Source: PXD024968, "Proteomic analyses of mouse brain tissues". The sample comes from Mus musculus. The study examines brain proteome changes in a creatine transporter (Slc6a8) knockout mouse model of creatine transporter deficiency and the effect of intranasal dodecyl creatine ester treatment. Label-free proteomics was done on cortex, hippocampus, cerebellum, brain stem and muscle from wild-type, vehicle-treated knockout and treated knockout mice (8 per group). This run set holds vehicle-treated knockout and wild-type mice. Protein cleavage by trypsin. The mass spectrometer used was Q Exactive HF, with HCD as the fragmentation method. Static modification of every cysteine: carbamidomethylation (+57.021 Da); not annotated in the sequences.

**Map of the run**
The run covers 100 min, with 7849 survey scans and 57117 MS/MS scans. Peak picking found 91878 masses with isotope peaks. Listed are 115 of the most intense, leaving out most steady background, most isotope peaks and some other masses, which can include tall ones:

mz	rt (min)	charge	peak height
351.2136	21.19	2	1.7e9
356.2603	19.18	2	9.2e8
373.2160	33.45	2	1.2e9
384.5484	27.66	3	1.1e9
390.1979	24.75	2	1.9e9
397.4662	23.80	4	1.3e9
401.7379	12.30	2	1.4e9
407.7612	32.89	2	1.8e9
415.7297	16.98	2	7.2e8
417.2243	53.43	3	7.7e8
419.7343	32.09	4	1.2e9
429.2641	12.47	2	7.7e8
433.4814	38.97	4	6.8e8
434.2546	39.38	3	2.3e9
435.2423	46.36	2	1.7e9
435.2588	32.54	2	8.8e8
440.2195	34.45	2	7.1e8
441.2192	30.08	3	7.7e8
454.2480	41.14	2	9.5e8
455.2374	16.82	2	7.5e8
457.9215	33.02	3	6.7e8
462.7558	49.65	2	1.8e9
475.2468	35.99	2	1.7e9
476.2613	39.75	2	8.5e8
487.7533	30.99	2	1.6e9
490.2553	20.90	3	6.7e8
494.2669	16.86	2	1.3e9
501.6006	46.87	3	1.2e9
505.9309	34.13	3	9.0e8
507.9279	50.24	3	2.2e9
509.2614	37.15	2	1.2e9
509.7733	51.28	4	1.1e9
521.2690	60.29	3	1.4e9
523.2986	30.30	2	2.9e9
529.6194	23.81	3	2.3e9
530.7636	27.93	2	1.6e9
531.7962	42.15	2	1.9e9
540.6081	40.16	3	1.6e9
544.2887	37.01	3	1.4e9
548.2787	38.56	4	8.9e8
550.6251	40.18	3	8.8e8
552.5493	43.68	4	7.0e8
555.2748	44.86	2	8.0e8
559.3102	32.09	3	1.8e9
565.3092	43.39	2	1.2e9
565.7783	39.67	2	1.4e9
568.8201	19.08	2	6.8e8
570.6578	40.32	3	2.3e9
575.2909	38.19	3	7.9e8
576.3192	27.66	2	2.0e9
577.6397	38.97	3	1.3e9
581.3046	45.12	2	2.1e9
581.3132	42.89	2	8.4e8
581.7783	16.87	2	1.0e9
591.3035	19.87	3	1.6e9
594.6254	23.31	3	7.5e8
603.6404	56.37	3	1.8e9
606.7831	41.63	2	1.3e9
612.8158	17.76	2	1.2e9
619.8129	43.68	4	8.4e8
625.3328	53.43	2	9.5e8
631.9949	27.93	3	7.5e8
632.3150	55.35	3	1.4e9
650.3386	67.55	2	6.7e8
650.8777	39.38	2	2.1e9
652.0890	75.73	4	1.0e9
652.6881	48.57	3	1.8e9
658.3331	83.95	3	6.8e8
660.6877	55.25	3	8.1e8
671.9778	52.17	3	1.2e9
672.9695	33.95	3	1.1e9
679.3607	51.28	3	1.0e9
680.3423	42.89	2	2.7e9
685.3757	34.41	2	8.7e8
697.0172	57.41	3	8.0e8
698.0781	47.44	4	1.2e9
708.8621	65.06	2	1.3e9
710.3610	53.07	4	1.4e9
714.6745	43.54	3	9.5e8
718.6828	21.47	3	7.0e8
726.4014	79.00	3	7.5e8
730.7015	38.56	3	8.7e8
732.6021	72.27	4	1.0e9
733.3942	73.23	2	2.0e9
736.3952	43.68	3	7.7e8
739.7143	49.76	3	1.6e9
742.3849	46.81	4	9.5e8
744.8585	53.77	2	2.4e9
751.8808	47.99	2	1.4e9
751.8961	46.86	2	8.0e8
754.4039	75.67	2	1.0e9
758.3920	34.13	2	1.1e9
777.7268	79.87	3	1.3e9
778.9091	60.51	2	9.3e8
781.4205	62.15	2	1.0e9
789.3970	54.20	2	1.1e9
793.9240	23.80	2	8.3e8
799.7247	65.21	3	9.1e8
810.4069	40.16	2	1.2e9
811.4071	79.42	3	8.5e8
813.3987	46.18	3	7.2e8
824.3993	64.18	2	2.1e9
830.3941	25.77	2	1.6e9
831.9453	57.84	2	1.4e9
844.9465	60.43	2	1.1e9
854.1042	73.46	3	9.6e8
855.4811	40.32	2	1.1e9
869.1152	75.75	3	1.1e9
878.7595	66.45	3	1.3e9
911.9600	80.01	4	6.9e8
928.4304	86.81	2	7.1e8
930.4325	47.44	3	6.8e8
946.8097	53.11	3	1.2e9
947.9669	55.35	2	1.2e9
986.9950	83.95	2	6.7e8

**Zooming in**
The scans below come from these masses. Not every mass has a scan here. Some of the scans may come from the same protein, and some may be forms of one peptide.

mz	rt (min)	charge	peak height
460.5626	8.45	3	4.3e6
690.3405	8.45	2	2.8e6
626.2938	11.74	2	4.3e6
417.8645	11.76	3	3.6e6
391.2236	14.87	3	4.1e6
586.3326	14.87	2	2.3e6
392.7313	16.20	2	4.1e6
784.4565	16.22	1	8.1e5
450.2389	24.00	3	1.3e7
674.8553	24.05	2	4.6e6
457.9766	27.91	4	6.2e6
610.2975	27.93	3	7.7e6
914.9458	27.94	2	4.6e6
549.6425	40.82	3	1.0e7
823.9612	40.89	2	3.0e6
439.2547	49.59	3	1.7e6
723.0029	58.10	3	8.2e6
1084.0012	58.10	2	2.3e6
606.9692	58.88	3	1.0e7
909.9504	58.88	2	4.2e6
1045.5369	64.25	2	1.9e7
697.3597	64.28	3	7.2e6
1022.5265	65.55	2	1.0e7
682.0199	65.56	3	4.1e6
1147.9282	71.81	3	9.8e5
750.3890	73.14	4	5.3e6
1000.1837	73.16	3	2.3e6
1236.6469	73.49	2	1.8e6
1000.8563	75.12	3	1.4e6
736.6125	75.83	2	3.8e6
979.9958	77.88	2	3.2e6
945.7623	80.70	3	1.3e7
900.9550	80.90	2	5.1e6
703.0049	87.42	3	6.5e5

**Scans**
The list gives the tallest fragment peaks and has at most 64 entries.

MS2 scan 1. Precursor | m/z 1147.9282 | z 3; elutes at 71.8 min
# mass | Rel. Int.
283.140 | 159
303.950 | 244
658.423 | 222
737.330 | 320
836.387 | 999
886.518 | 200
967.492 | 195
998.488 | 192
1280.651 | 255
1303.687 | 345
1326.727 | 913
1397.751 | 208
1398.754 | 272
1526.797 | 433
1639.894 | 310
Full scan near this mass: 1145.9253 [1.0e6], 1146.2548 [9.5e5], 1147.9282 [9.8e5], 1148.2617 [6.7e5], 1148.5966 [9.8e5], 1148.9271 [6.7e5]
Fragment ions: 836.387 = b9+, 1326.727 = y11+, 1526.797 = y13+, 1303.687 = y23++, 737.330 = b8+, 1639.894 = y14+, 1398.754 = y12+ isotope, 658.423 = y5+, 1397.751 = y12+, 886.518 = y7+
ID: AGVGEHADVPGPVMVEEKLEAPDIDLDLELRK, 0.90
Protein: Titin (Ttn, A2ASS6)

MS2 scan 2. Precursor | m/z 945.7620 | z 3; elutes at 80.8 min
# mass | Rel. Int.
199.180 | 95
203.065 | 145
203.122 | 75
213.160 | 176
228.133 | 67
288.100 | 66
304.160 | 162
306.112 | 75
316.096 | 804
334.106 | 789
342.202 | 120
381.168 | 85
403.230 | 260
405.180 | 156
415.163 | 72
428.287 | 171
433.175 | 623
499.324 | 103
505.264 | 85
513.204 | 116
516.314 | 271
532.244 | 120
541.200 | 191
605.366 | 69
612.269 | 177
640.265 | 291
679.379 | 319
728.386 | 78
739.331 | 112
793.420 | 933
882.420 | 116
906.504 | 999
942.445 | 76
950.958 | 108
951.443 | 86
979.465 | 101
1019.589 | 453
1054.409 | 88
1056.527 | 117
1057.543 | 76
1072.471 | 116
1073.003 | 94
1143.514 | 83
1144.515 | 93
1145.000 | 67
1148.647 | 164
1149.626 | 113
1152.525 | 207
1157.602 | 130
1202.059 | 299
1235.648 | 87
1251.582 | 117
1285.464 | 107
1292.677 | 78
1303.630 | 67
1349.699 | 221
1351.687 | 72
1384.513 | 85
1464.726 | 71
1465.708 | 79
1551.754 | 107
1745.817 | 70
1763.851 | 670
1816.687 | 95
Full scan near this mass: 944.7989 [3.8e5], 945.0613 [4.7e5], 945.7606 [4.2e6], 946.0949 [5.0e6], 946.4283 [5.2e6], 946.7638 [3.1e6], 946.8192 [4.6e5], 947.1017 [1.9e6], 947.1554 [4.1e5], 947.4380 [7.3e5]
Fragment ions: 906.504 = y7+, 793.420 = y6+, 316.096 = b3-H2O+, 334.106 = b3+, 1763.851 = y16+, 433.175 = b4+, 1019.589 = y8+, 679.379 = y5+, 1202.059 = y21++, 516.314 = y4+, 403.230 = y3+, 1349.699 = y12+, 1152.525 = y20++, 541.200 = internal CWGH, 213.160 = internal IV, 1148.647 = y9+, 304.160 = y2+, 405.180 = a4+, 203.065 = b2+, 532.244 = b5+, 342.202 = internal IVE, 1251.582 = y22++, 882.420 = y16++, 950.958 = y17++, 1551.754 = y14+, 979.465 = y18++, 1816.687 = b17+, 1054.409 = b9-H2O+, 1235.648 = y10+, 505.264 = internal YIVE, 381.168 = internal WGH, 1143.514 = y20-H2O++, 1292.677 = y11+, 942.445 = y17-NH3++, 306.112 = a3+, 415.163 = b4-H2O+, 1464.726 = y13+, 1745.817 = y16-H2O+, 228.133 = internal IN
ID: DSMVVCWGHPDSDGGSEIINYIVER, 0.99
Protein: Titin (Ttn, A2ASS6)

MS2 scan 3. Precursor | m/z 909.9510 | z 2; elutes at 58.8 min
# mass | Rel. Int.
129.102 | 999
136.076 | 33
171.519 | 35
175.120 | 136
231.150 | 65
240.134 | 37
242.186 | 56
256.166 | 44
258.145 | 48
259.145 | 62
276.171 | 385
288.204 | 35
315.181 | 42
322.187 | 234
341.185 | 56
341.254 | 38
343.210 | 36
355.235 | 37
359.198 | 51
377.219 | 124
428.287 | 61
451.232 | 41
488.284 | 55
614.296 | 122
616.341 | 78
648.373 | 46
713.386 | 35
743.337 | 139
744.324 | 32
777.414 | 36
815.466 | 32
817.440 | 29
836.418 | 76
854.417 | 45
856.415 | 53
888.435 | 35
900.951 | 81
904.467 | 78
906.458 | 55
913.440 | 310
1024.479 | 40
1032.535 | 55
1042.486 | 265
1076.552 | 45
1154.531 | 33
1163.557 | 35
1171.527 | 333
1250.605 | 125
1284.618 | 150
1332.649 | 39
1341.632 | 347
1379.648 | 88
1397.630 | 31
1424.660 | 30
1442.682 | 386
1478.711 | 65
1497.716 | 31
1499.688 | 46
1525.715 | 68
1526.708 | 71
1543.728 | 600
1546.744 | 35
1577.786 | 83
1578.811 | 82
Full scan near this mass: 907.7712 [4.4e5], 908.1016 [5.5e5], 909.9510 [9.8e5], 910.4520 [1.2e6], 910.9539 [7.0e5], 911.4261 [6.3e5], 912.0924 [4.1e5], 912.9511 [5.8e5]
Fragment ions: 1543.728 = y13+, 1442.682 = y12+, 276.171 = b2+, 1341.632 = y11+, 1171.527 = y9+, 913.440 = y7+, 1042.486 = y8+, 322.187 = y2+, 1284.618 = y10+, 743.337 = y5+, 175.120 = y1+, 377.219 = b3+, 614.296 = y4+, 900.951 = precursor-H2O++, 836.418 = y14++, 1526.708 = y13-NH3+, 1525.715 = y13-H2O+, 259.145 = b2-NH3+, 906.458 = b8+, 856.415 = y6+, 648.373 = b6+, 1076.552 = b10+, 451.232 = y3+, 1024.479 = y8-H2O+, 777.414 = b7+, 136.076 = imm(Y), 1497.716 = b13+, 1424.660 = y12-H2O+
ID: FKTTGLEEGIEYEFR, 0.99
Protein: Titin (Ttn, A2ASS6)

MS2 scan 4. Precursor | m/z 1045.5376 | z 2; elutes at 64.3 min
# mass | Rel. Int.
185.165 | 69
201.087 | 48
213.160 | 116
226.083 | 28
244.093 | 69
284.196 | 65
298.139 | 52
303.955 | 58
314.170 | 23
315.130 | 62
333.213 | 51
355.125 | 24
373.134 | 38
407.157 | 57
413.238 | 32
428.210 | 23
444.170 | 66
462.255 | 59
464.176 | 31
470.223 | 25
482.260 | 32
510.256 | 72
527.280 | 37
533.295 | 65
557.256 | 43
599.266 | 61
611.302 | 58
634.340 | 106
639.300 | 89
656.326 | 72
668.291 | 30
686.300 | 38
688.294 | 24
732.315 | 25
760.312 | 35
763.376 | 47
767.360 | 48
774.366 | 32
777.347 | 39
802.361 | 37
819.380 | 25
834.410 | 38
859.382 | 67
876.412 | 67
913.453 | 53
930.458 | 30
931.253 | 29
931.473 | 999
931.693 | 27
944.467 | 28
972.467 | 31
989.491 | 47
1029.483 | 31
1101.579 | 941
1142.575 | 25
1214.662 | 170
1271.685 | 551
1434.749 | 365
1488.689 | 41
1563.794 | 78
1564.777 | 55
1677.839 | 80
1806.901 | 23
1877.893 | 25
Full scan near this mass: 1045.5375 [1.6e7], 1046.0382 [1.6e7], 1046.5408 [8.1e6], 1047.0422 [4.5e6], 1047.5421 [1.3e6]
Fragment ions: 931.473 = y9+, 1101.579 = y11+, 1271.685 = y13+, 1434.749 = y14+, 1214.662 = y12+, 213.160 = b2+, 634.340 = y6+, 639.300 = b6-NH3+, 1677.839 = y16+, 1563.794 = y15+, 656.326 = b6+, 510.256 = b5-NH3+, 244.093 = internal EN, 185.165 = a2+, 876.412 = b8+, 859.382 = b8-NH3+, 444.170 = internal AENE, 533.295 = y5+, 284.196 = b3+, 315.130 = internal AEN, 599.266 = internal PAETAE, 462.255 = y4+, 407.157 = internal NEY, 913.453 = y9-H2O+, 298.139 = internal PAE, 333.213 = y3+, 201.087 = internal AE, 989.491 = b9+, 763.376 = y7+, 373.134 = internal ENE, 834.410 = y8+, 527.280 = b5+, 802.361 = b7-NH3+, 413.238 = b4+, 972.467 = b9-NH3+, 464.176 = internal NEYG, 1029.483 = b10-NH3+, 930.458 = y18-H2O++, 226.083 = internal EN-H2O, 470.223 = internal PAETA, 819.380 = b7+, 1877.893 = y18+, 1142.575 = b11-NH3+, 355.125 = internal ENE-H2O, 1806.901 = y17+, 314.170 = internal LAE
ID: VLAENEYGIGLPAETAESVK, 0.99
Protein: Titin (Ttn, A2ASS6)

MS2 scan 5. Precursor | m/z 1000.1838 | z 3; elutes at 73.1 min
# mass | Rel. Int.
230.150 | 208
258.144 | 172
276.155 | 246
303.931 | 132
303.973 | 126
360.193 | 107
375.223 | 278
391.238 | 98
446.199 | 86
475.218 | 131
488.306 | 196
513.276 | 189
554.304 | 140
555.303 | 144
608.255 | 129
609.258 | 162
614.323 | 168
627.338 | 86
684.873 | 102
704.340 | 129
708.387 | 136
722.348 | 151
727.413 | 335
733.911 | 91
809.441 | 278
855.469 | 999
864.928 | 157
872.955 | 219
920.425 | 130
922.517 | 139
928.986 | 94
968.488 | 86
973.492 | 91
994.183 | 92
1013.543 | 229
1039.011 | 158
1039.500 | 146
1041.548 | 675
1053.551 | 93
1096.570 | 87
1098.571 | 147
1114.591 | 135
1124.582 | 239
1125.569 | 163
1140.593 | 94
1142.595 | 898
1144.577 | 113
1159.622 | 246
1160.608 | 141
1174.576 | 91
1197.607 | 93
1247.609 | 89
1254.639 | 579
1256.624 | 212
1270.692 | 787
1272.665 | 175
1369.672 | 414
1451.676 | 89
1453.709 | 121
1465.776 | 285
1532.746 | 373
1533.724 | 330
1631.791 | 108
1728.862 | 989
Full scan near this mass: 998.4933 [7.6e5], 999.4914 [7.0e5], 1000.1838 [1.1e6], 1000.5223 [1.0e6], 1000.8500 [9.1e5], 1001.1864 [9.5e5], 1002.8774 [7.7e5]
Fragment ions: 855.469 = b7+, 1728.862 = y16+, 1142.595 = b9+, 1270.692 = b10+, 1041.548 = b8+, 1254.639 = y12+, 1369.672 = y13+, 1532.746 = y14+, 727.413 = b6+, 809.441 = y7+, 375.223 = y3+, 276.155 = y2+, 1124.582 = b9-H2O+, 872.955 = b14++, 230.150 = internal TK, 488.306 = y4+, 513.276 = b4+, 258.144 = y2-H2O+, 614.323 = b5+, 1125.569 = b9-NH3+, 1039.011 = b18++, 864.928 = y16++, 922.517 = y8+, 708.387 = y6+, 475.218 = internal PVYD, 1631.791 = y15+, 360.193 = internal PVY, 928.986 = y17++, 1140.593 = y10+, 1197.607 = y11+, 1053.551 = y9+, 994.183 = precursor-H2O+++, 1174.576 = b21++, 973.492 = b17++, 733.911 = b12++, 1247.609 = b22-NH3++, 627.338 = b10-NH3++
ID: RNEITLQWTKPVYDGGSMITGYIVEK, 0.99
Protein: Titin (Ttn, A2ASS6)

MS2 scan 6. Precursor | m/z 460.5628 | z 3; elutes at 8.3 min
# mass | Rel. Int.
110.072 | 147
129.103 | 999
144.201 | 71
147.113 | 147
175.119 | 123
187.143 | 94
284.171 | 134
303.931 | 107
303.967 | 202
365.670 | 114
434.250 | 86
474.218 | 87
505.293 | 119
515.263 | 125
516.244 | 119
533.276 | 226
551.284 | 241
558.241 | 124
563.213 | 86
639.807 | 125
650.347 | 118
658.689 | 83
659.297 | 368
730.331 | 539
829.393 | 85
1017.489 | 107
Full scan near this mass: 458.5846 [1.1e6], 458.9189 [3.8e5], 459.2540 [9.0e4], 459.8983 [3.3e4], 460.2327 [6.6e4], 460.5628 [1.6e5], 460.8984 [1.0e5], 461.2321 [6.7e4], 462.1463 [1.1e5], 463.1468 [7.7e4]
Fragment ions: 129.103 = y1-H2O+, 730.331 = y6+, 659.297 = y5+, 551.284 = b5+, 533.276 = b5-H2O+, 110.072 = imm(H), 147.113 = y1+, 284.171 = y2+, 558.241 = y4+, 650.347 = b6+, 365.670 = y6++, 1017.489 = y9+, 829.393 = y7+
ID: KAYSTVATNCHK, 0.99
Protein: Titin (Ttn, A2ASS6)

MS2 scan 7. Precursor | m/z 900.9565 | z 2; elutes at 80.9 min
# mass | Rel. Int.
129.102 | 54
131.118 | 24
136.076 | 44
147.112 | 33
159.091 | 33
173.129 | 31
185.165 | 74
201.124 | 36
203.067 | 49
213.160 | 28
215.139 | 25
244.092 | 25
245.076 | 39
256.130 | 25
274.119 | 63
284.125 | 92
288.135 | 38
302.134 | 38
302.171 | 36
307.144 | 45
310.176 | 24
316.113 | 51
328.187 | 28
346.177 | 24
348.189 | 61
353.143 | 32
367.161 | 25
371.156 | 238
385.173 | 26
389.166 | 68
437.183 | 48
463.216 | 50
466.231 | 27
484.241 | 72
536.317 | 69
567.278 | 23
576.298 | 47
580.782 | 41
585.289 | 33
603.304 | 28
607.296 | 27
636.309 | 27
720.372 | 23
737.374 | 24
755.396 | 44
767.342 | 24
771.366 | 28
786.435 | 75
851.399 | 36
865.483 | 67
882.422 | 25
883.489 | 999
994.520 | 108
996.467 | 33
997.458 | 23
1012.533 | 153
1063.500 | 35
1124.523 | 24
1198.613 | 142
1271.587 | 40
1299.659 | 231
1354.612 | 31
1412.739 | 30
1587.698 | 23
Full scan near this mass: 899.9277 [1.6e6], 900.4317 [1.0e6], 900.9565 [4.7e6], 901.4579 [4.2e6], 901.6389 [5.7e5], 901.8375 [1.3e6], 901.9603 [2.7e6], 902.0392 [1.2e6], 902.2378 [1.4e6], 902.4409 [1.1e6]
Fragment ions: 883.489 = y9+, 371.156 = b4-H2O+, 1299.659 = y12+, 1012.533 = y10+, 1198.613 = y11+, 994.520 = y10-H2O+, 284.125 = b3-H2O+, 786.435 = y8+, 484.241 = b5-H2O+, 389.166 = b4+, 865.483 = y9-H2O+, 348.189 = y4+, 129.102 = y1-H2O+, 463.216 = y5+, 203.067 = b2+, 576.298 = y6+, 288.135 = internal TW, 302.134 = b3+, 201.124 = internal SI, 302.171 = internal SIT, 159.091 = imm(W), 585.289 = b6-H2O+, 147.112 = y1+, 173.129 = internal SI-CO, 1412.739 = y13+, 603.304 = b6+, 771.366 = b7-H2O+, 215.139 = internal IT, 997.458 = b9-H2O+
ID: DSVSITWEPPLLDGGSK, 0.99
Protein: Titin (Ttn, A2ASS6)

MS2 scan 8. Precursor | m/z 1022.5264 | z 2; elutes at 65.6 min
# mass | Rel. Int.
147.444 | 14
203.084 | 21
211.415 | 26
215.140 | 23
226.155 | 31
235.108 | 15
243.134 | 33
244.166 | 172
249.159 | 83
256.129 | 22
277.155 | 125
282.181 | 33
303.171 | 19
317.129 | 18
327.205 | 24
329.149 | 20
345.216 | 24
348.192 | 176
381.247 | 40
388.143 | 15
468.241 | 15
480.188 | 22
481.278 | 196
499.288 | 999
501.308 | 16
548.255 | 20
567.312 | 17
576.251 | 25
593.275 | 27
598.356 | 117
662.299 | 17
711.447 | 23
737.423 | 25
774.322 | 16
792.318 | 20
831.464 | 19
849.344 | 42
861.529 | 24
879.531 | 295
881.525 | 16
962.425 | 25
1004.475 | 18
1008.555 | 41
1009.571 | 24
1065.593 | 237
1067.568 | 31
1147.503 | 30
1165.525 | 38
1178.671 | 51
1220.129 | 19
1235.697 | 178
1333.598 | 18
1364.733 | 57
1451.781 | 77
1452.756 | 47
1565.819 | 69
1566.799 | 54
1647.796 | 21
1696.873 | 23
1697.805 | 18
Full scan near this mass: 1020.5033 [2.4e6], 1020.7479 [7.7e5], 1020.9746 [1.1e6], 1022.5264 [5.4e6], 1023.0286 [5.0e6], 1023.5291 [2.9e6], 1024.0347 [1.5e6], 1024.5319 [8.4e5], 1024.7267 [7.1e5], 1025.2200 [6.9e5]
Fragment ions: 499.288 = y5+, 879.531 = y9+, 1065.593 = y11+, 481.278 = y5-H2O+, 1235.697 = y13+, 348.192 = b3+, 244.166 = y2+, 277.155 = b2+, 598.356 = y6+, 249.159 = a2+, 1451.781 = y15+, 1565.819 = y16+, 1364.733 = y14+, 1178.671 = y12+, 849.344 = b8-NH3+, 381.247 = internal PALV, 1165.525 = b11+, 282.181 = internal PAL, 226.155 = y2-H2O+, 1147.503 = b11-H2O+, 593.275 = b5+, 962.425 = b9-NH3+, 576.251 = b5-NH3+, 861.529 = y9-H2O+, 327.205 = y3-H2O+, 345.216 = y3+, 1696.873 = y17+, 711.447 = y7+, 256.129 = internal PGT, 480.188 = internal YAMN, 203.084 = internal AM, 792.318 = b7-NH3+, 317.129 = internal AMN, 1333.598 = b13+, 662.299 = b6-H2O+, 235.108 = internal YA
ID: IYAMNSEGLGEPALVPGTPK, 0.99
Protein: Titin (Ttn, A2ASS6)

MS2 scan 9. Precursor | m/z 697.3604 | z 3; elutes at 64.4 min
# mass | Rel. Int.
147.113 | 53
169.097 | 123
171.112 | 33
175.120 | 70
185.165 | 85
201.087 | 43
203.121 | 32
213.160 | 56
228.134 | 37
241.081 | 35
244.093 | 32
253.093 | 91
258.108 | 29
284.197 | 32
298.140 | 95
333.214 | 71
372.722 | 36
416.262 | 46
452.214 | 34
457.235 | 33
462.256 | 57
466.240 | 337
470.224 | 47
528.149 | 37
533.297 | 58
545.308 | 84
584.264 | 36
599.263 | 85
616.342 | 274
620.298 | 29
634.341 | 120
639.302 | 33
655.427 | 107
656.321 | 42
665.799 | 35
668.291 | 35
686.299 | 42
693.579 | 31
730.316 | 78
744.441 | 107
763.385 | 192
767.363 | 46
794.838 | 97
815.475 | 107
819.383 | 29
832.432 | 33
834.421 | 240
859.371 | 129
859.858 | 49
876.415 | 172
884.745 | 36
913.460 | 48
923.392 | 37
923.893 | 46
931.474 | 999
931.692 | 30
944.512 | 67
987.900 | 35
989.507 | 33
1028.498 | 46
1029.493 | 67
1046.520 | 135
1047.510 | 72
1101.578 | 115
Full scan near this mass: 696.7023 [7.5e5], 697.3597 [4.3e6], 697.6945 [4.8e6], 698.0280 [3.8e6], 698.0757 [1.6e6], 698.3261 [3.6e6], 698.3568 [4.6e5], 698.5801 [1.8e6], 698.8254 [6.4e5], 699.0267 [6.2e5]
The same neutral mass as scan 4, in a different charge state and at about the same time. Shared peaks include scan 4's y3+, y4+, y5+, y6+, y7+, y8+, y9+ and y11+.
Fragment ions: 931.474 = y9+, 466.240 = y9++, 834.421 = y8+, 763.385 = y7+, 876.415 = b8+, 1046.520 = b10+, 169.097 = internal PA, 634.341 = y6+, 1101.578 = y11+, 298.140 = internal PAE, 185.165 = a2+, 333.214 = y3+, 1029.493 = b10-NH3+, 533.297 = y5+, 462.256 = y4+, 213.160 = b2+, 147.113 = y1+, 913.460 = y9-H2O+, 470.224 = internal PAETA, 1028.498 = b10-H2O+, 201.087 = internal AE, 656.321 = b6+, 228.134 = internal GIG, 639.302 = b6-NH3+, 457.235 = y9-H2O++, 171.112 = internal GI, 244.093 = internal EN, 284.197 = b3+, 819.383 = b7+
ID: VLAENEYGIGLPAETAESVK, 0.99
Protein: Titin (Ttn, A2ASS6)

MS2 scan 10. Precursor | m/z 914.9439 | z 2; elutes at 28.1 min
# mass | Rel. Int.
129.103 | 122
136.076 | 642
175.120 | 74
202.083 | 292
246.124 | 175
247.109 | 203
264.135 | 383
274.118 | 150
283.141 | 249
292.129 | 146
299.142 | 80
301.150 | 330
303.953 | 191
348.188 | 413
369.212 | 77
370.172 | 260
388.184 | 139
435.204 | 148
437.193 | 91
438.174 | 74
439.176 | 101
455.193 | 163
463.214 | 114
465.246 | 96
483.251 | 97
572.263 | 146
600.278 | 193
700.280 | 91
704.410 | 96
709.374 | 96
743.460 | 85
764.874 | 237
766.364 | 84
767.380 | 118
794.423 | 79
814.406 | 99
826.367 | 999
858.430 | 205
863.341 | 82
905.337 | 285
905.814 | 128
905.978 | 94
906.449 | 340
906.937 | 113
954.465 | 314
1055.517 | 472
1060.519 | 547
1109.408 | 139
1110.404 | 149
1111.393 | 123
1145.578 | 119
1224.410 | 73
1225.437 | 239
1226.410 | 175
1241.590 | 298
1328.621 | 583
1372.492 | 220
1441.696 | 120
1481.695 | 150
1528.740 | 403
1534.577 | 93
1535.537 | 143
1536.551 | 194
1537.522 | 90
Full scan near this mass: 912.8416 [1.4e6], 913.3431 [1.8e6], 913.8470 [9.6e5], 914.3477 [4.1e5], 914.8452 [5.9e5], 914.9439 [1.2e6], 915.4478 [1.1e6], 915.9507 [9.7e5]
Fragment ions: 826.367 = y8+, 1328.621 = y12+, 1055.517 = y10+, 348.188 = y4+, 1528.740 = y14+, 301.150 = b3+, 954.465 = y9+, 1241.590 = y11+, 202.083 = b2+, 370.172 = b4-H2O+, 283.141 = b3-H2O+, 764.874 = y14++, 600.278 = y6+, 246.124 = internal SW-CO, 1481.695 = b13+, 274.118 = internal SW, 388.184 = b4+, 129.103 = y1-H2O+, 1441.696 = y13+, 463.214 = y5+, 814.406 = y15++, 483.251 = b5-H2O+
ID: NSVSLSWTKPEHDGGSK, 0.99
Protein: Titin (Ttn, A2ASS6)

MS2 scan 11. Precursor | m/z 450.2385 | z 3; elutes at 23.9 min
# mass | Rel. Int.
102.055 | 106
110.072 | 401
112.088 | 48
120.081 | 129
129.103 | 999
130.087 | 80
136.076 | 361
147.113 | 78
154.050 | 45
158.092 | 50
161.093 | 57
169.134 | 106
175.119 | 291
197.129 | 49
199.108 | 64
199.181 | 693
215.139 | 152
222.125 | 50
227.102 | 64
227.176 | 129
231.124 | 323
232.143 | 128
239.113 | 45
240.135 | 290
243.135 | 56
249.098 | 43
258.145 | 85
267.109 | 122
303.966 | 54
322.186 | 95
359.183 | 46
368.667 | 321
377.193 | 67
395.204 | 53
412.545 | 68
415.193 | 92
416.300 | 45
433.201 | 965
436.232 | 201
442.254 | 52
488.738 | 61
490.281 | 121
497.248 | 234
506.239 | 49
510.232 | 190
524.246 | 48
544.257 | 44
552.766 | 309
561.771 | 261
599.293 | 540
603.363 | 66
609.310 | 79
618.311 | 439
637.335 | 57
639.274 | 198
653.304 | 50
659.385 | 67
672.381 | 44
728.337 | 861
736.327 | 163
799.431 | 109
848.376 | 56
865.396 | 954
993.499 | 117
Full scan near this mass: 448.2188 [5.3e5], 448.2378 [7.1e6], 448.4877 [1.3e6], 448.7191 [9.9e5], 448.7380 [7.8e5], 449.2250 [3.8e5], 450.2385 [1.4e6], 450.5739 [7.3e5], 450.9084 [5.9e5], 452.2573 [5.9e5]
Fragment ions: 433.201 = y6++, 865.396 = y6+, 728.337 = y5+, 199.181 = a2+, 599.293 = y4+, 618.311 = y9++, 110.072 = imm(H), 136.076 = imm(Y), 552.766 = y8-H2O++, 175.119 = y1+, 240.135 = internal EK-H2O, 561.771 = y8++, 497.248 = y7++, 436.232 = y3+, 215.139 = internal LE-CO, 120.081 = imm(F), 227.176 = b2+, 267.109 = internal HE, 993.499 = y7+, 102.055 = imm(E), 322.186 = y2+, 258.145 = internal EK, 609.310 = y9-H2O++, 412.545 = y9+++, 377.193 = internal EKH-H2O, 603.363 = b5-H2O+, 488.738 = y7-NH3++, 848.376 = y6-NH3+, 243.135 = internal LE, 395.204 = internal EKH, 158.092 = y1-NH3+, 112.088 = imm(R-NH3), 524.246 = internal EKHE, 239.113 = internal HE-CO, 249.098 = internal HE-H2O
ID: LLEKHEYNFR, 0.99
Protein: Titin (Ttn, A2ASS6)

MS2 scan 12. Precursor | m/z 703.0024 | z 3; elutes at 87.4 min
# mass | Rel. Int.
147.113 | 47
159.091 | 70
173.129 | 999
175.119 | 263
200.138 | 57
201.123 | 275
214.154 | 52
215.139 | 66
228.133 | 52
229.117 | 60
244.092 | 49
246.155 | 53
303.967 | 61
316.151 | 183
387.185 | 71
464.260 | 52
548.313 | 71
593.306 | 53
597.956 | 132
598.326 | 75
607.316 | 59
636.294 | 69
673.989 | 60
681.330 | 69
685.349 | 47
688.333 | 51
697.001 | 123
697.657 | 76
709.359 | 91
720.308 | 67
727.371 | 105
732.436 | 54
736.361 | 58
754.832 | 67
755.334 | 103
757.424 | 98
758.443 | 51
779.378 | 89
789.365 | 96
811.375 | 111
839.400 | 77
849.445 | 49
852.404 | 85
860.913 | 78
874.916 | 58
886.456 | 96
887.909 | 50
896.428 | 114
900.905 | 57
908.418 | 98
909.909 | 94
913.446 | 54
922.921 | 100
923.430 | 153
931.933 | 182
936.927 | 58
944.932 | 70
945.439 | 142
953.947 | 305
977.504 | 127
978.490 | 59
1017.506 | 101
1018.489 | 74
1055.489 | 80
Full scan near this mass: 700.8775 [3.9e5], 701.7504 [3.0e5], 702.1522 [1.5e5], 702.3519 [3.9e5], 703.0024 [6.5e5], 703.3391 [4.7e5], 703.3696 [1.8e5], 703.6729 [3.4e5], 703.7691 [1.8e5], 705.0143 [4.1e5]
Fragment ions: nothing assigned
ID: unknown

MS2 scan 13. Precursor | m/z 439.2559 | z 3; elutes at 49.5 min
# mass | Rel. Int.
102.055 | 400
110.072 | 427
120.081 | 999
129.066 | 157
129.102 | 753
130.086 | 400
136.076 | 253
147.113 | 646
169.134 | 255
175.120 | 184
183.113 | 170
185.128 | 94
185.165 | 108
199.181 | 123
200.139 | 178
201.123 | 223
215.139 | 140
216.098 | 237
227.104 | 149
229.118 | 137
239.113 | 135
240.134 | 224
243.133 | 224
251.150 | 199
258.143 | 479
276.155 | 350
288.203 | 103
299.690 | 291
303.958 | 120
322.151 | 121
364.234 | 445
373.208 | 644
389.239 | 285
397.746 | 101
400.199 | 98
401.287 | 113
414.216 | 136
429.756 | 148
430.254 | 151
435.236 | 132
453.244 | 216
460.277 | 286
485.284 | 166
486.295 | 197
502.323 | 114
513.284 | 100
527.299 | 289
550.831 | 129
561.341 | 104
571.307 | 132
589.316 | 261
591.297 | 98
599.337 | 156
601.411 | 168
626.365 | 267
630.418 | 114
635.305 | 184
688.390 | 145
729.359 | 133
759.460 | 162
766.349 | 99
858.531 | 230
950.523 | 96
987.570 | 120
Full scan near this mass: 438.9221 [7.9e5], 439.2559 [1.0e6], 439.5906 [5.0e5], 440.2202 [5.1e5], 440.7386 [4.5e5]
Fragment ions: 129.102 = y1-H2O+, 147.113 = y1+, 258.143 = y2-H2O+, 102.055 = imm(E), 130.086 = y1-NH3+, 276.155 = y2+, 389.239 = y3+, 216.098 = b2+, 858.531 = y7+, 485.284 = y8-H2O++, 759.460 = y6+, 599.337 = y10-NH3++, 550.831 = y9++, 987.570 = y8+, 502.323 = y4+, 630.418 = y5+
ID: TNLEVEKLLEK, 0.99
Protein: Titin (Ttn, A2ASS6)
Likely also present: IIHYVVEALEK (3+, m/z 438.59): 364.234 = b3+, 460.277 = y4+, 527.299 = b4+, 589.316 = y5+, 626.365 = b5+, 688.390 = y6+, 950.523 = y8+

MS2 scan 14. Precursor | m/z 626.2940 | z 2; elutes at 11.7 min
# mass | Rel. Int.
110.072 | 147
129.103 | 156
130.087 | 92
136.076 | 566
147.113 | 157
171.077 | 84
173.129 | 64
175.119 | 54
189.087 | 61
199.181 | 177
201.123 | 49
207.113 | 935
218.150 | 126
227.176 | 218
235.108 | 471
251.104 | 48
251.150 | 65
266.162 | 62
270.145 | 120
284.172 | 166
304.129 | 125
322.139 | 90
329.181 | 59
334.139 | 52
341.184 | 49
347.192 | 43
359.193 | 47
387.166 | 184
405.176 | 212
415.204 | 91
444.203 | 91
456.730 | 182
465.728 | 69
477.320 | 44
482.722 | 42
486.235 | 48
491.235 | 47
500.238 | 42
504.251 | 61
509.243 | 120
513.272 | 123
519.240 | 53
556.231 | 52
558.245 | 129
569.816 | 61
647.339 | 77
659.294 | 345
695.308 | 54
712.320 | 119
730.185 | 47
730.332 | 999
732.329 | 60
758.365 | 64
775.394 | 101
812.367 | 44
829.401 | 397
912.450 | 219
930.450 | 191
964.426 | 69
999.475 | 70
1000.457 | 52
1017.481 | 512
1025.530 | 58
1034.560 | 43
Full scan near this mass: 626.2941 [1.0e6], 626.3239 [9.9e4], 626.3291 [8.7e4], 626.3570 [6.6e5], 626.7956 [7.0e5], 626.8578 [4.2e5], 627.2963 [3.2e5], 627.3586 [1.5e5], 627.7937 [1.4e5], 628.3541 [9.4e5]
Compared with scan 6, the neutral mass is about 128.09 Da lighter. The peaks in common include scan 6's y1+, y2+, y4+, y5+, y6+, y7+ and y9+.
Fragment ions: 730.332 = y6+, 207.113 = a2+, 136.076 = imm(Y), 1017.481 = y9+, 235.108 = b2+, 829.401 = y7+, 659.294 = y5+, 405.176 = b4-H2O+, 930.450 = y8+, 284.172 = y2+, 147.113 = y1+, 129.103 = y1-H2O+, 110.072 = imm(H), 558.245 = y4+, 304.129 = b3-H2O+, 509.243 = y9++, 712.320 = y6-H2O+, 130.087 = y1-NH3+, 415.204 = y7++, 444.203 = y3+, 322.139 = b3+, 171.077 = internal ST-H2O, 999.475 = y9-H2O+, 465.728 = y8++, 173.129 = internal TV-CO, 266.162 = y2-H2O+, 189.087 = internal ST, 504.251 = b5-H2O+, 1000.457 = y9-NH3+, 201.123 = internal TV, 251.104 = internal YS, 359.193 = internal STVA, 812.367 = y7-NH3+, 500.238 = y9-H2O++
ID: AYSTVATNCHK, 0.99
Protein: Titin (Ttn, A2ASS6)
Likely also present: ILIHQKGDEAK (2+, m/z 626.36): 218.150 = y2+, 227.176 = b2+, 347.192 = y3+, 477.320 = b4+, 519.240 = y5+, 647.339 = y6+, 775.394 = y7+, 912.450 = y8+, 1034.560 = b9+

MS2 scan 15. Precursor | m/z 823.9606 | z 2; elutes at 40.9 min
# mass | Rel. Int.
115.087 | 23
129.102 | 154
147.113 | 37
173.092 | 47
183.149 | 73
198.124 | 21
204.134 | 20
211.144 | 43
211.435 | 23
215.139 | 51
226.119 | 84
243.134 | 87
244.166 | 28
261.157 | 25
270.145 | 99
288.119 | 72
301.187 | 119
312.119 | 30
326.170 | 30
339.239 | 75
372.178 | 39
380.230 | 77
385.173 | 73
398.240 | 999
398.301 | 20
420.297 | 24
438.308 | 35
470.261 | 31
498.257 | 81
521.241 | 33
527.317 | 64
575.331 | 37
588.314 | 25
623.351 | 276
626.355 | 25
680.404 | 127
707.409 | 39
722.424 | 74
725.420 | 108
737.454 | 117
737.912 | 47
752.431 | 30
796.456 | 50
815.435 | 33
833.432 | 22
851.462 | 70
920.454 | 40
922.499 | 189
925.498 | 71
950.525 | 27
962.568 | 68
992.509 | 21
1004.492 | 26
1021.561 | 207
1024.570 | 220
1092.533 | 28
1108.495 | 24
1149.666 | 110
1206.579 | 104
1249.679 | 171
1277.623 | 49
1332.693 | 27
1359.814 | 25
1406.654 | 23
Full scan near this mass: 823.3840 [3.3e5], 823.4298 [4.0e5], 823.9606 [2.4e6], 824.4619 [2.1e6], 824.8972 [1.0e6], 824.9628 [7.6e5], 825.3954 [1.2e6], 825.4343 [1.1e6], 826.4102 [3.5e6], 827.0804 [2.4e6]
Fragment ions: 398.240 = y4+, 623.351 = y6+, 1024.570 = b10+, 1021.561 = y10+, 922.499 = y9+, 1249.679 = b12+, 129.102 = y1-H2O+, 680.404 = y13++, 301.187 = y3+, 1149.666 = y11+, 725.420 = b7+, 226.119 = internal PQ, 498.257 = b5+, 380.230 = y4-H2O+, 339.239 = internal PIK, 722.424 = y7+, 183.149 = internal PI-CO, 385.173 = b4+, 288.119 = b3+, 925.498 = b9+, 851.462 = y8+, 796.456 = b8+, 737.912 = y14++, 173.092 = b2+, 211.144 = internal PI, 707.409 = b7-H2O+, 575.331 = y11++, 147.113 = y1+, 438.308 = internal PIKV, 470.261 = a5+, 326.170 = internal DPI, 626.355 = b6+, 198.124 = internal PQ-CO, 204.134 = y2+
ID: TADPIKVAEVPQPPGK, 0.99
Protein: Titin (Ttn, A2ASS6)
Likely also present: LEEAGGATSAQIEMNK (2+, m/z 824.90): 243.134 = b2+, 261.157 = y2+, 372.178 = b3+, 521.241 = y4+, 920.454 = y8+, 1092.533 = y10+, 1206.579 = y12+, 1277.623 = y13+, 1406.654 = y14+

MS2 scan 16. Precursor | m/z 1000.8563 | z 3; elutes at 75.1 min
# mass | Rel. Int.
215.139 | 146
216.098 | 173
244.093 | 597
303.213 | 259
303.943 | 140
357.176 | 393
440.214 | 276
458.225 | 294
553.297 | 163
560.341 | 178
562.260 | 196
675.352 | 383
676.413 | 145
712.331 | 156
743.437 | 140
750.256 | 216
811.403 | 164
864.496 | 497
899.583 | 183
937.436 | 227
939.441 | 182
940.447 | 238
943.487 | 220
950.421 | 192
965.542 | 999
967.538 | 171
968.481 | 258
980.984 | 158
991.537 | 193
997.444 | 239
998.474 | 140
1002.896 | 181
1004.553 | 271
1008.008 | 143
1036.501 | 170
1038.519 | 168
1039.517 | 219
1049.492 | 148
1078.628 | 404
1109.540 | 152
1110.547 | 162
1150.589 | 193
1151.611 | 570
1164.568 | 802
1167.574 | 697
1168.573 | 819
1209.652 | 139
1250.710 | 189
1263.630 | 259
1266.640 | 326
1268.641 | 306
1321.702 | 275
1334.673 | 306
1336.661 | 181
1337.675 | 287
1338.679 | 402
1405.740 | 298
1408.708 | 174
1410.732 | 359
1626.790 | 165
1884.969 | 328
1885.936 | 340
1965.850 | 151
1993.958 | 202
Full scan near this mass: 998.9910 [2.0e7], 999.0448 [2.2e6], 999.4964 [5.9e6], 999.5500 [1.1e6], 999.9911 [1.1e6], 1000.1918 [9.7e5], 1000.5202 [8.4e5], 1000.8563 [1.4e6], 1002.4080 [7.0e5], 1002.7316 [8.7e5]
Fragment ions: 965.542 = y8+, 244.093 = b2+, 864.496 = y7+, 1078.628 = y9+, 357.176 = b3+, 1410.732 = y13+, 1884.969 = y17+, 458.225 = b4+, 440.214 = b4-H2O+, 1321.702 = y23++, 303.213 = y2+, 968.481 = b8-H2O+, 1150.589 = y20++, 216.098 = a2+, 553.297 = b5-H2O+, 1209.652 = y10+
ID: NEITLQWTKPVYDGGSMITGYIVEKR selected as M+2, 0.90
Protein: Titin (Ttn, A2ASS6)

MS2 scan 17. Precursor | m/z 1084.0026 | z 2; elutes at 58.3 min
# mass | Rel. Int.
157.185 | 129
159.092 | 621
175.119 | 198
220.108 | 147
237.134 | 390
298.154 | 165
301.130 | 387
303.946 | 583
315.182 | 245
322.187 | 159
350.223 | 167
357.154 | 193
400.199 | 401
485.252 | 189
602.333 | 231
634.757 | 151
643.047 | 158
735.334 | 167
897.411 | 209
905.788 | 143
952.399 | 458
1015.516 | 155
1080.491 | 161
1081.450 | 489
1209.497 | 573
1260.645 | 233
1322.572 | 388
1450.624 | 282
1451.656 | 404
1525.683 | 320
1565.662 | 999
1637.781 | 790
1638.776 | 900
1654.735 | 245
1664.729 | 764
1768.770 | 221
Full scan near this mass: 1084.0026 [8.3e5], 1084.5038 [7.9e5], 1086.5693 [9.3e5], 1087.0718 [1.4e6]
Fragment ions: 1565.662 = y12+, 1664.729 = y13+, 159.092 = imm(W), 1209.497 = y9+, 1081.450 = y8+, 952.399 = y7+, 1322.572 = y10+, 1450.624 = y11+, 315.182 = internal WK, 602.333 = b5+, 175.119 = y1+, 357.154 = b3-H2O+, 485.252 = y3+, 735.334 = y5+, 322.187 = y2+
ID: TSWKVDQLQEGCSYYFR, 0.99
Protein: Titin (Ttn, A2ASS6)

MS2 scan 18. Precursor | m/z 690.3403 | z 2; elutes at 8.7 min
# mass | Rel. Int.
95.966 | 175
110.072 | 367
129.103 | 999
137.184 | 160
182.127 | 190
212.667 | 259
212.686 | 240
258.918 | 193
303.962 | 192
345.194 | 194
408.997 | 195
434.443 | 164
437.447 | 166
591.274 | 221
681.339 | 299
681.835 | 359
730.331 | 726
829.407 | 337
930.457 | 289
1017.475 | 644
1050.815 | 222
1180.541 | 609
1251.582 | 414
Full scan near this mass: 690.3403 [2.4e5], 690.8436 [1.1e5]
Same neutral mass as scan 6, at another charge and at about the same time. The peaks in common include that scan's y6+, y7+ and y9+.
Fragment ions: 129.103 = y1-H2O+, 730.331 = y6+, 1017.475 = y9+, 1180.541 = y10+, 1251.582 = y11+, 110.072 = imm(H), 681.835 = precursor-NH3++, 829.407 = y7+, 681.339 = precursor-H2O++, 930.457 = y8+, 345.194 = b3-H2O+, 182.127 = b2-H2O+
ID: KAYSTVATNCHK, 0.99
Protein: Titin (Ttn, A2ASS6)

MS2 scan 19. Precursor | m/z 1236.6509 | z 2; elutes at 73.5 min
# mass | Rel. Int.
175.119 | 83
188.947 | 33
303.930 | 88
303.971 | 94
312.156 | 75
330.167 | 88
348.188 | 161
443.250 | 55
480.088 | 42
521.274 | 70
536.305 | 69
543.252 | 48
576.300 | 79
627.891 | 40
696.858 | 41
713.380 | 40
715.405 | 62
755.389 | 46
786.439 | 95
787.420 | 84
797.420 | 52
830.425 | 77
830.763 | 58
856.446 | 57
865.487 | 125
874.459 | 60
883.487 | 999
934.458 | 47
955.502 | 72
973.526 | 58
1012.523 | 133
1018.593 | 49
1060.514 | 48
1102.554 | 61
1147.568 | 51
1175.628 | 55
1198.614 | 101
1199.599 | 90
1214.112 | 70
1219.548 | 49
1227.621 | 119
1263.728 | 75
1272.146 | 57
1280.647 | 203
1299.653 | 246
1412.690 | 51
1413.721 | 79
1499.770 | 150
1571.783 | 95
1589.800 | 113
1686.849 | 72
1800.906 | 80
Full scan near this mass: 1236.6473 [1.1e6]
Relative to scan 7, the neutral mass is about 671.39 Da heavier. The peaks in common include that scan's y4+, y6+, y8+, y9+, y10+, y11+ and y12+. Moved by the same mass: that scan's b2+ to 874.459 (b8+ here), b3+ to 973.526 (b9+ here).
Fragment ions: 883.487 = y9+, 1299.653 = y12+, 348.188 = y4+, 1499.770 = y14+, 1012.523 = y10+, 865.487 = y9-H2O+, 1227.621 = precursor-H2O++, 1589.800 = b14+, 1198.614 = y11+, 786.439 = y8+, 1571.783 = b14-H2O+, 330.167 = b3+, 787.420 = b7+, 1800.906 = y17+, 576.300 = y6+, 312.156 = b3-H2O+, 955.502 = b9-H2O+, 1686.849 = b15+, 536.305 = internal PPLLD, 874.459 = b8+, 973.526 = b9+, 856.446 = b8-H2O+, 443.250 = b4+
ID: VTEITKDSVSITWEPPLLDGGSK, 0.99
Protein: Titin (Ttn, A2ASS6)

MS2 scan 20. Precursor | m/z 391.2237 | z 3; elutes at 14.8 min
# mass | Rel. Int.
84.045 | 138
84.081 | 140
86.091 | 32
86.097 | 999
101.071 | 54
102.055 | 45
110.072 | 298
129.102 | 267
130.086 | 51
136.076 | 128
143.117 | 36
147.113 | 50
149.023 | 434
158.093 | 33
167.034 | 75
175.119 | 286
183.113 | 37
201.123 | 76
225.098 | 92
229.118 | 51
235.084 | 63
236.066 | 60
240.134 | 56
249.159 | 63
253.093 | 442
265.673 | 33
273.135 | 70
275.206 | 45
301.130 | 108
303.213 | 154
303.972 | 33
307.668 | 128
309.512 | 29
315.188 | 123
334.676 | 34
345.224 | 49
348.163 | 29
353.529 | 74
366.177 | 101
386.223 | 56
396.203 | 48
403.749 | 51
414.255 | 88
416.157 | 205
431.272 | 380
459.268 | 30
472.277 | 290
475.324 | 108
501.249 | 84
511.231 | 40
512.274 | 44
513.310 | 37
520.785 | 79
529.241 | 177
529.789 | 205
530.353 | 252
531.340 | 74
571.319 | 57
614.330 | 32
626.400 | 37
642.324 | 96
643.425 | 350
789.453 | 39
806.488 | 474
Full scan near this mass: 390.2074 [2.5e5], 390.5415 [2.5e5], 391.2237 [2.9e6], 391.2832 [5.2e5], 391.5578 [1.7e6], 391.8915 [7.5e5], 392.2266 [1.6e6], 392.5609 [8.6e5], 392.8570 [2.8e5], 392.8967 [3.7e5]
Fragment ions: 86.097 = imm(L/I), 806.488 = y6+, 253.093 = internal DH, 431.272 = y3+, 643.425 = y5+, 110.072 = imm(H), 472.277 = y7++, 175.119 = y1+, 416.157 = internal DHY, 529.789 = y8++, 529.241 = b4+, 303.213 = y2+, 84.081 = imm(K-NH3), 84.045 = imm(Q-NH3), 136.076 = imm(Y), 315.188 = y7+++, 301.130 = internal HY, 366.177 = b3+, 642.324 = b5+, 225.098 = internal DH-CO, 520.785 = y8-H2O++, 201.123 = a2+, 353.529 = y8+++, 273.135 = internal HY-CO, 101.071 = imm(Q), 229.118 = b2+, 403.749 = y6++, 511.231 = b4-H2O+, 789.453 = y6-NH3+, 626.400 = y5-NH3+, 513.310 = y4-NH3+, 265.673 = y4++, 158.093 = y1-NH3+, 614.330 = a5+, 348.163 = b3-H2O+
ID: IDHYIVQKR, 0.99
Protein: Titin (Ttn, A2ASS6)

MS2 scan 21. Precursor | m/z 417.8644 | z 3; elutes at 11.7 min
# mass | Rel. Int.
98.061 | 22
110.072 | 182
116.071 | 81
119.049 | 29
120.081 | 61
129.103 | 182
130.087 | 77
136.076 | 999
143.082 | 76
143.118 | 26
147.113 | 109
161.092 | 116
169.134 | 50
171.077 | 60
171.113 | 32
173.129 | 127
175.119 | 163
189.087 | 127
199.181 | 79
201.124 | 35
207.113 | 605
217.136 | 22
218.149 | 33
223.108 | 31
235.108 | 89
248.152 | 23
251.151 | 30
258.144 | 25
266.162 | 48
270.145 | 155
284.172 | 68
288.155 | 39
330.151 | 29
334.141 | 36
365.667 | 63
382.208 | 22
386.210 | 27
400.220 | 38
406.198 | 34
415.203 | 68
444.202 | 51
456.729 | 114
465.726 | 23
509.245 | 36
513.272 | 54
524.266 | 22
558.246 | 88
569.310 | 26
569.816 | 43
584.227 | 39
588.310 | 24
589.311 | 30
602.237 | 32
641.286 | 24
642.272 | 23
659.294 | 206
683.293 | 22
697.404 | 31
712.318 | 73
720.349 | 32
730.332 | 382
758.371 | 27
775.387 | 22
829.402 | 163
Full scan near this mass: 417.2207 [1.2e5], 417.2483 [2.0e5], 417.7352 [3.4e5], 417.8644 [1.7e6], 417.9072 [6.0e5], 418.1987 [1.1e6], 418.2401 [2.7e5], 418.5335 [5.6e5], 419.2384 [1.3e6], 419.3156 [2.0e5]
Same neutral mass as scan 14, in a different charge state and at about the same time. Recurring here: that scan's y3+, y4+, y5+, y6+, y7+, y7++, y8++ and y9++.
Fragment ions: 136.076 = imm(Y), 207.113 = a2+, 730.332 = y6+, 659.294 = y5+, 110.072 = imm(H), 129.103 = y1-H2O+, 829.402 = y7+, 270.145 = internal STV-H2O, 189.087 = internal ST, 173.129 = internal TV-CO, 161.092 = internal ST-CO, 147.113 = y1+, 235.108 = b2+, 558.246 = y4+, 130.087 = y1-NH3+, 712.318 = y6-H2O+, 415.203 = y7++, 284.172 = y2+, 365.667 = y6++, 171.077 = internal ST-H2O, 444.202 = y3+, 266.162 = y2-H2O+, 288.155 = internal STV, 509.245 = y9++, 201.124 = internal TV, 406.198 = y7-H2O++, 171.113 = internal VA, 330.151 = y5++, 143.118 = internal VA-CO, 641.286 = y5-H2O+, 465.726 = y8++, 642.272 = y5-NH3+
ID: AYSTVATNCHK, 0.99
Protein: Titin (Ttn, A2ASS6)

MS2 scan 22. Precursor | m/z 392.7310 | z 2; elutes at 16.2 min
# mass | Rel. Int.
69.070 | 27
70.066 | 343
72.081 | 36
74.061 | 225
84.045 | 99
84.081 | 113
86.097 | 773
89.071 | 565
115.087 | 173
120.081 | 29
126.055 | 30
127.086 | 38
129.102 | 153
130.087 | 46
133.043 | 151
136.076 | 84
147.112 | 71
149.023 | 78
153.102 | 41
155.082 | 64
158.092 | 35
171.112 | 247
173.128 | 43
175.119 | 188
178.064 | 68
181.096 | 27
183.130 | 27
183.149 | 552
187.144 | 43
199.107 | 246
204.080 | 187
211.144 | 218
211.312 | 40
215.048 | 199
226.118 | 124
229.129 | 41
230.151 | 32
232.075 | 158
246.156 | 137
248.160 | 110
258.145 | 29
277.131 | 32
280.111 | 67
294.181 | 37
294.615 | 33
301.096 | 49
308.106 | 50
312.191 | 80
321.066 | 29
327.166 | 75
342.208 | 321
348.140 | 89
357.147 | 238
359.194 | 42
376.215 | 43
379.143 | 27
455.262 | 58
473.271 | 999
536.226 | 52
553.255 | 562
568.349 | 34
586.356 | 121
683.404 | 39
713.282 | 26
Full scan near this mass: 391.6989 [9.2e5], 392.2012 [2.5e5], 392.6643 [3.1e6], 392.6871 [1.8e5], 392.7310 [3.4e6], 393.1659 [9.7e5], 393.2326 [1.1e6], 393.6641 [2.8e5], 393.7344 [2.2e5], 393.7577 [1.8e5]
Fragment ions: 473.271 = y4+, 86.097 = imm(L/I), 183.149 = internal PI-CO, 70.066 = imm(P), 342.208 = y6++, 171.112 = a2+, 199.107 = b2+, 74.061 = a1+, 211.144 = internal PI, 129.102 = y1-H2O+, 226.118 = internal PQ, 586.356 = y5+, 84.081 = imm(K-NH3), 248.160 = y2+, 84.045 = imm(Q-NH3), 312.191 = b3+, 327.166 = internal PQT, 147.112 = y1+, 455.262 = y4-H2O+, 130.087 = y1-NH3+, 376.215 = y3+, 359.194 = y3-NH3+, 683.404 = y6+, 294.181 = b3-H2O+, 568.349 = y5-H2O+, 230.151 = y2-H2O+, 181.096 = b2-H2O+
ID: TPIPQTK, 0.99
Protein: Titin (Ttn, A2ASS6)

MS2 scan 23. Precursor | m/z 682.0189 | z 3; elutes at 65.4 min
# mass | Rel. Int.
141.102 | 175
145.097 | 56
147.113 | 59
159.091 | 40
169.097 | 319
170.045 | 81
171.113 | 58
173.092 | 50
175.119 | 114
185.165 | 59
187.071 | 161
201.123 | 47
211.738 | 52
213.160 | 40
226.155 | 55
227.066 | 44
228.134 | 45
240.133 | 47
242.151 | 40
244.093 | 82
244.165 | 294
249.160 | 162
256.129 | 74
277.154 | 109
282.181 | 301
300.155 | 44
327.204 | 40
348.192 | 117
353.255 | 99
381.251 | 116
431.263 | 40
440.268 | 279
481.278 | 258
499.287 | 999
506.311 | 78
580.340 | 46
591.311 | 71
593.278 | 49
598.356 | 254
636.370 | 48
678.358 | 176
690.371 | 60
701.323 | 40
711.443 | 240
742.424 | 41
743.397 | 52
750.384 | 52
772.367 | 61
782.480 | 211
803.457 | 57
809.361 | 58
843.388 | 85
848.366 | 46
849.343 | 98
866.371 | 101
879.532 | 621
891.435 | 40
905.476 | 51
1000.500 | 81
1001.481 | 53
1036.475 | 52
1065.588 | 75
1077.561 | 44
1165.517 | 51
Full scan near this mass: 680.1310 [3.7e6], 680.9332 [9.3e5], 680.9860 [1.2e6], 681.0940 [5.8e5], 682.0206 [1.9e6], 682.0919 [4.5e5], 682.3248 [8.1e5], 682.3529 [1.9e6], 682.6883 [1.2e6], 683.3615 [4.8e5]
The same neutral mass as scan 8, in a different charge state and at about the same time. Shared peaks include scan 8's b5+, b11+, y2+, y5+, y6+, y7+, y9+ and y11+.
Fragment ions: 499.287 = y5+, 879.532 = y9+, 169.097 = internal PA, 282.181 = internal PAL, 244.165 = y2+, 440.268 = y9++, 481.278 = y5-H2O+, 598.356 = y6+, 711.443 = y7+, 782.480 = y8+, 141.102 = internal PA-CO, 249.160 = a2+, 187.071 = internal EG, 348.192 = b3+, 381.251 = internal PALV, 277.154 = b2+, 866.371 = b8+, 849.343 = b8-NH3+, 1065.588 = y11+, 256.129 = internal PGT, 147.113 = y1+, 185.165 = internal LV-CO, 171.113 = internal GL, 226.155 = y2-H2O+, 1036.475 = b10+, 1165.517 = b11+, 593.278 = b5+, 580.340 = y6-H2O+, 848.366 = b8-H2O+, 228.134 = internal GLG, 300.155 = internal EGL, 327.204 = y3-H2O+, 431.263 = y9-H2O++, 213.160 = internal LV
ID: IYAMNSEGLGEPALVPGTPK, 0.99
Protein: Titin (Ttn, A2ASS6)

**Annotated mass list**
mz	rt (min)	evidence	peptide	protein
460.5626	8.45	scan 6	KAYSTVATNCHK	Ttn
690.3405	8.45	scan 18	KAYSTVATNCHK	Ttn
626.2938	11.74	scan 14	AYSTVATNCHK	Ttn
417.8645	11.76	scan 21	AYSTVATNCHK	Ttn
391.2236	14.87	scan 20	IDHYIVQKR	Ttn
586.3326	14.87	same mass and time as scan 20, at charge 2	IDHYIVQKR	Ttn
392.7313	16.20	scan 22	TPIPQTK	Ttn
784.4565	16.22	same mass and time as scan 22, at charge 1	TPIPQTK	Ttn
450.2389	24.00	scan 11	LLEKHEYNFR	Ttn
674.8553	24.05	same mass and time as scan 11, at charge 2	LLEKHEYNFR	Ttn
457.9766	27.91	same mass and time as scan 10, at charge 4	NSVSLSWTKPEHDGGSK	Ttn
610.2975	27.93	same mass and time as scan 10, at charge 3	NSVSLSWTKPEHDGGSK	Ttn
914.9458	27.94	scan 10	NSVSLSWTKPEHDGGSK	Ttn
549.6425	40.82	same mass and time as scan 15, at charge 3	TADPIKVAEVPQPPGK	Ttn
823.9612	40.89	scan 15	TADPIKVAEVPQPPGK	Ttn
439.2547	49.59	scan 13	TNLEVEKLLEK	Ttn
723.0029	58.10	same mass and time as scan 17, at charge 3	TSWKVDQLQEGCSYYFR	Ttn
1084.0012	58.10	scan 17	TSWKVDQLQEGCSYYFR	Ttn
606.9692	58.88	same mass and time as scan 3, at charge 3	FKTTGLEEGIEYEFR	Ttn
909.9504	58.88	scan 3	FKTTGLEEGIEYEFR	Ttn
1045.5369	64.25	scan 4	VLAENEYGIGLPAETAESVK	Ttn
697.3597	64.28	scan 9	VLAENEYGIGLPAETAESVK	Ttn
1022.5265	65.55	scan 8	IYAMNSEGLGEPALVPGTPK	Ttn
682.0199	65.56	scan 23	IYAMNSEGLGEPALVPGTPK	Ttn
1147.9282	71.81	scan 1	AGVGEHADVPGPVMVEEKLEAPDIDLDLELRK	Ttn
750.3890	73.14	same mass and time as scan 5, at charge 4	RNEITLQWTKPVYDGGSMITGYIVEK	Ttn
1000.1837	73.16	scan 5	RNEITLQWTKPVYDGGSMITGYIVEK	Ttn
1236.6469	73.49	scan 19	VTEITKDSVSITWEPPLLDGGSK	Ttn
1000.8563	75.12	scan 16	NEITLQWTKPVYDGGSMITGYIVEKR selected as M+2	Ttn
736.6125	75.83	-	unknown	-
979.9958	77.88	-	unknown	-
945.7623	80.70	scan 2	DSMVVCWGHPDSDGGSEIINYIVER	Ttn
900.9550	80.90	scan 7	DSVSITWEPPLLDGGSK	Ttn
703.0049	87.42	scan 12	unknown	-

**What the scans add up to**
- Scans 1, 2, 3, 4, 5, 6, 7, 8, 9, 10, 11, 13, 14, 15, 16, 17, 18, 19, 20, 21, 22 and 23: 18 peptides of Titin (Ttn, A2ASS6). These scans cover residues 23376-23384, 23458-23482, 23620-23639, 23785-23833, 24182-24203, 24685-24701, 24708-24739, 24831-24853, 24910-24925, 24934-24950 and 25323-25349 of its 35213 residues.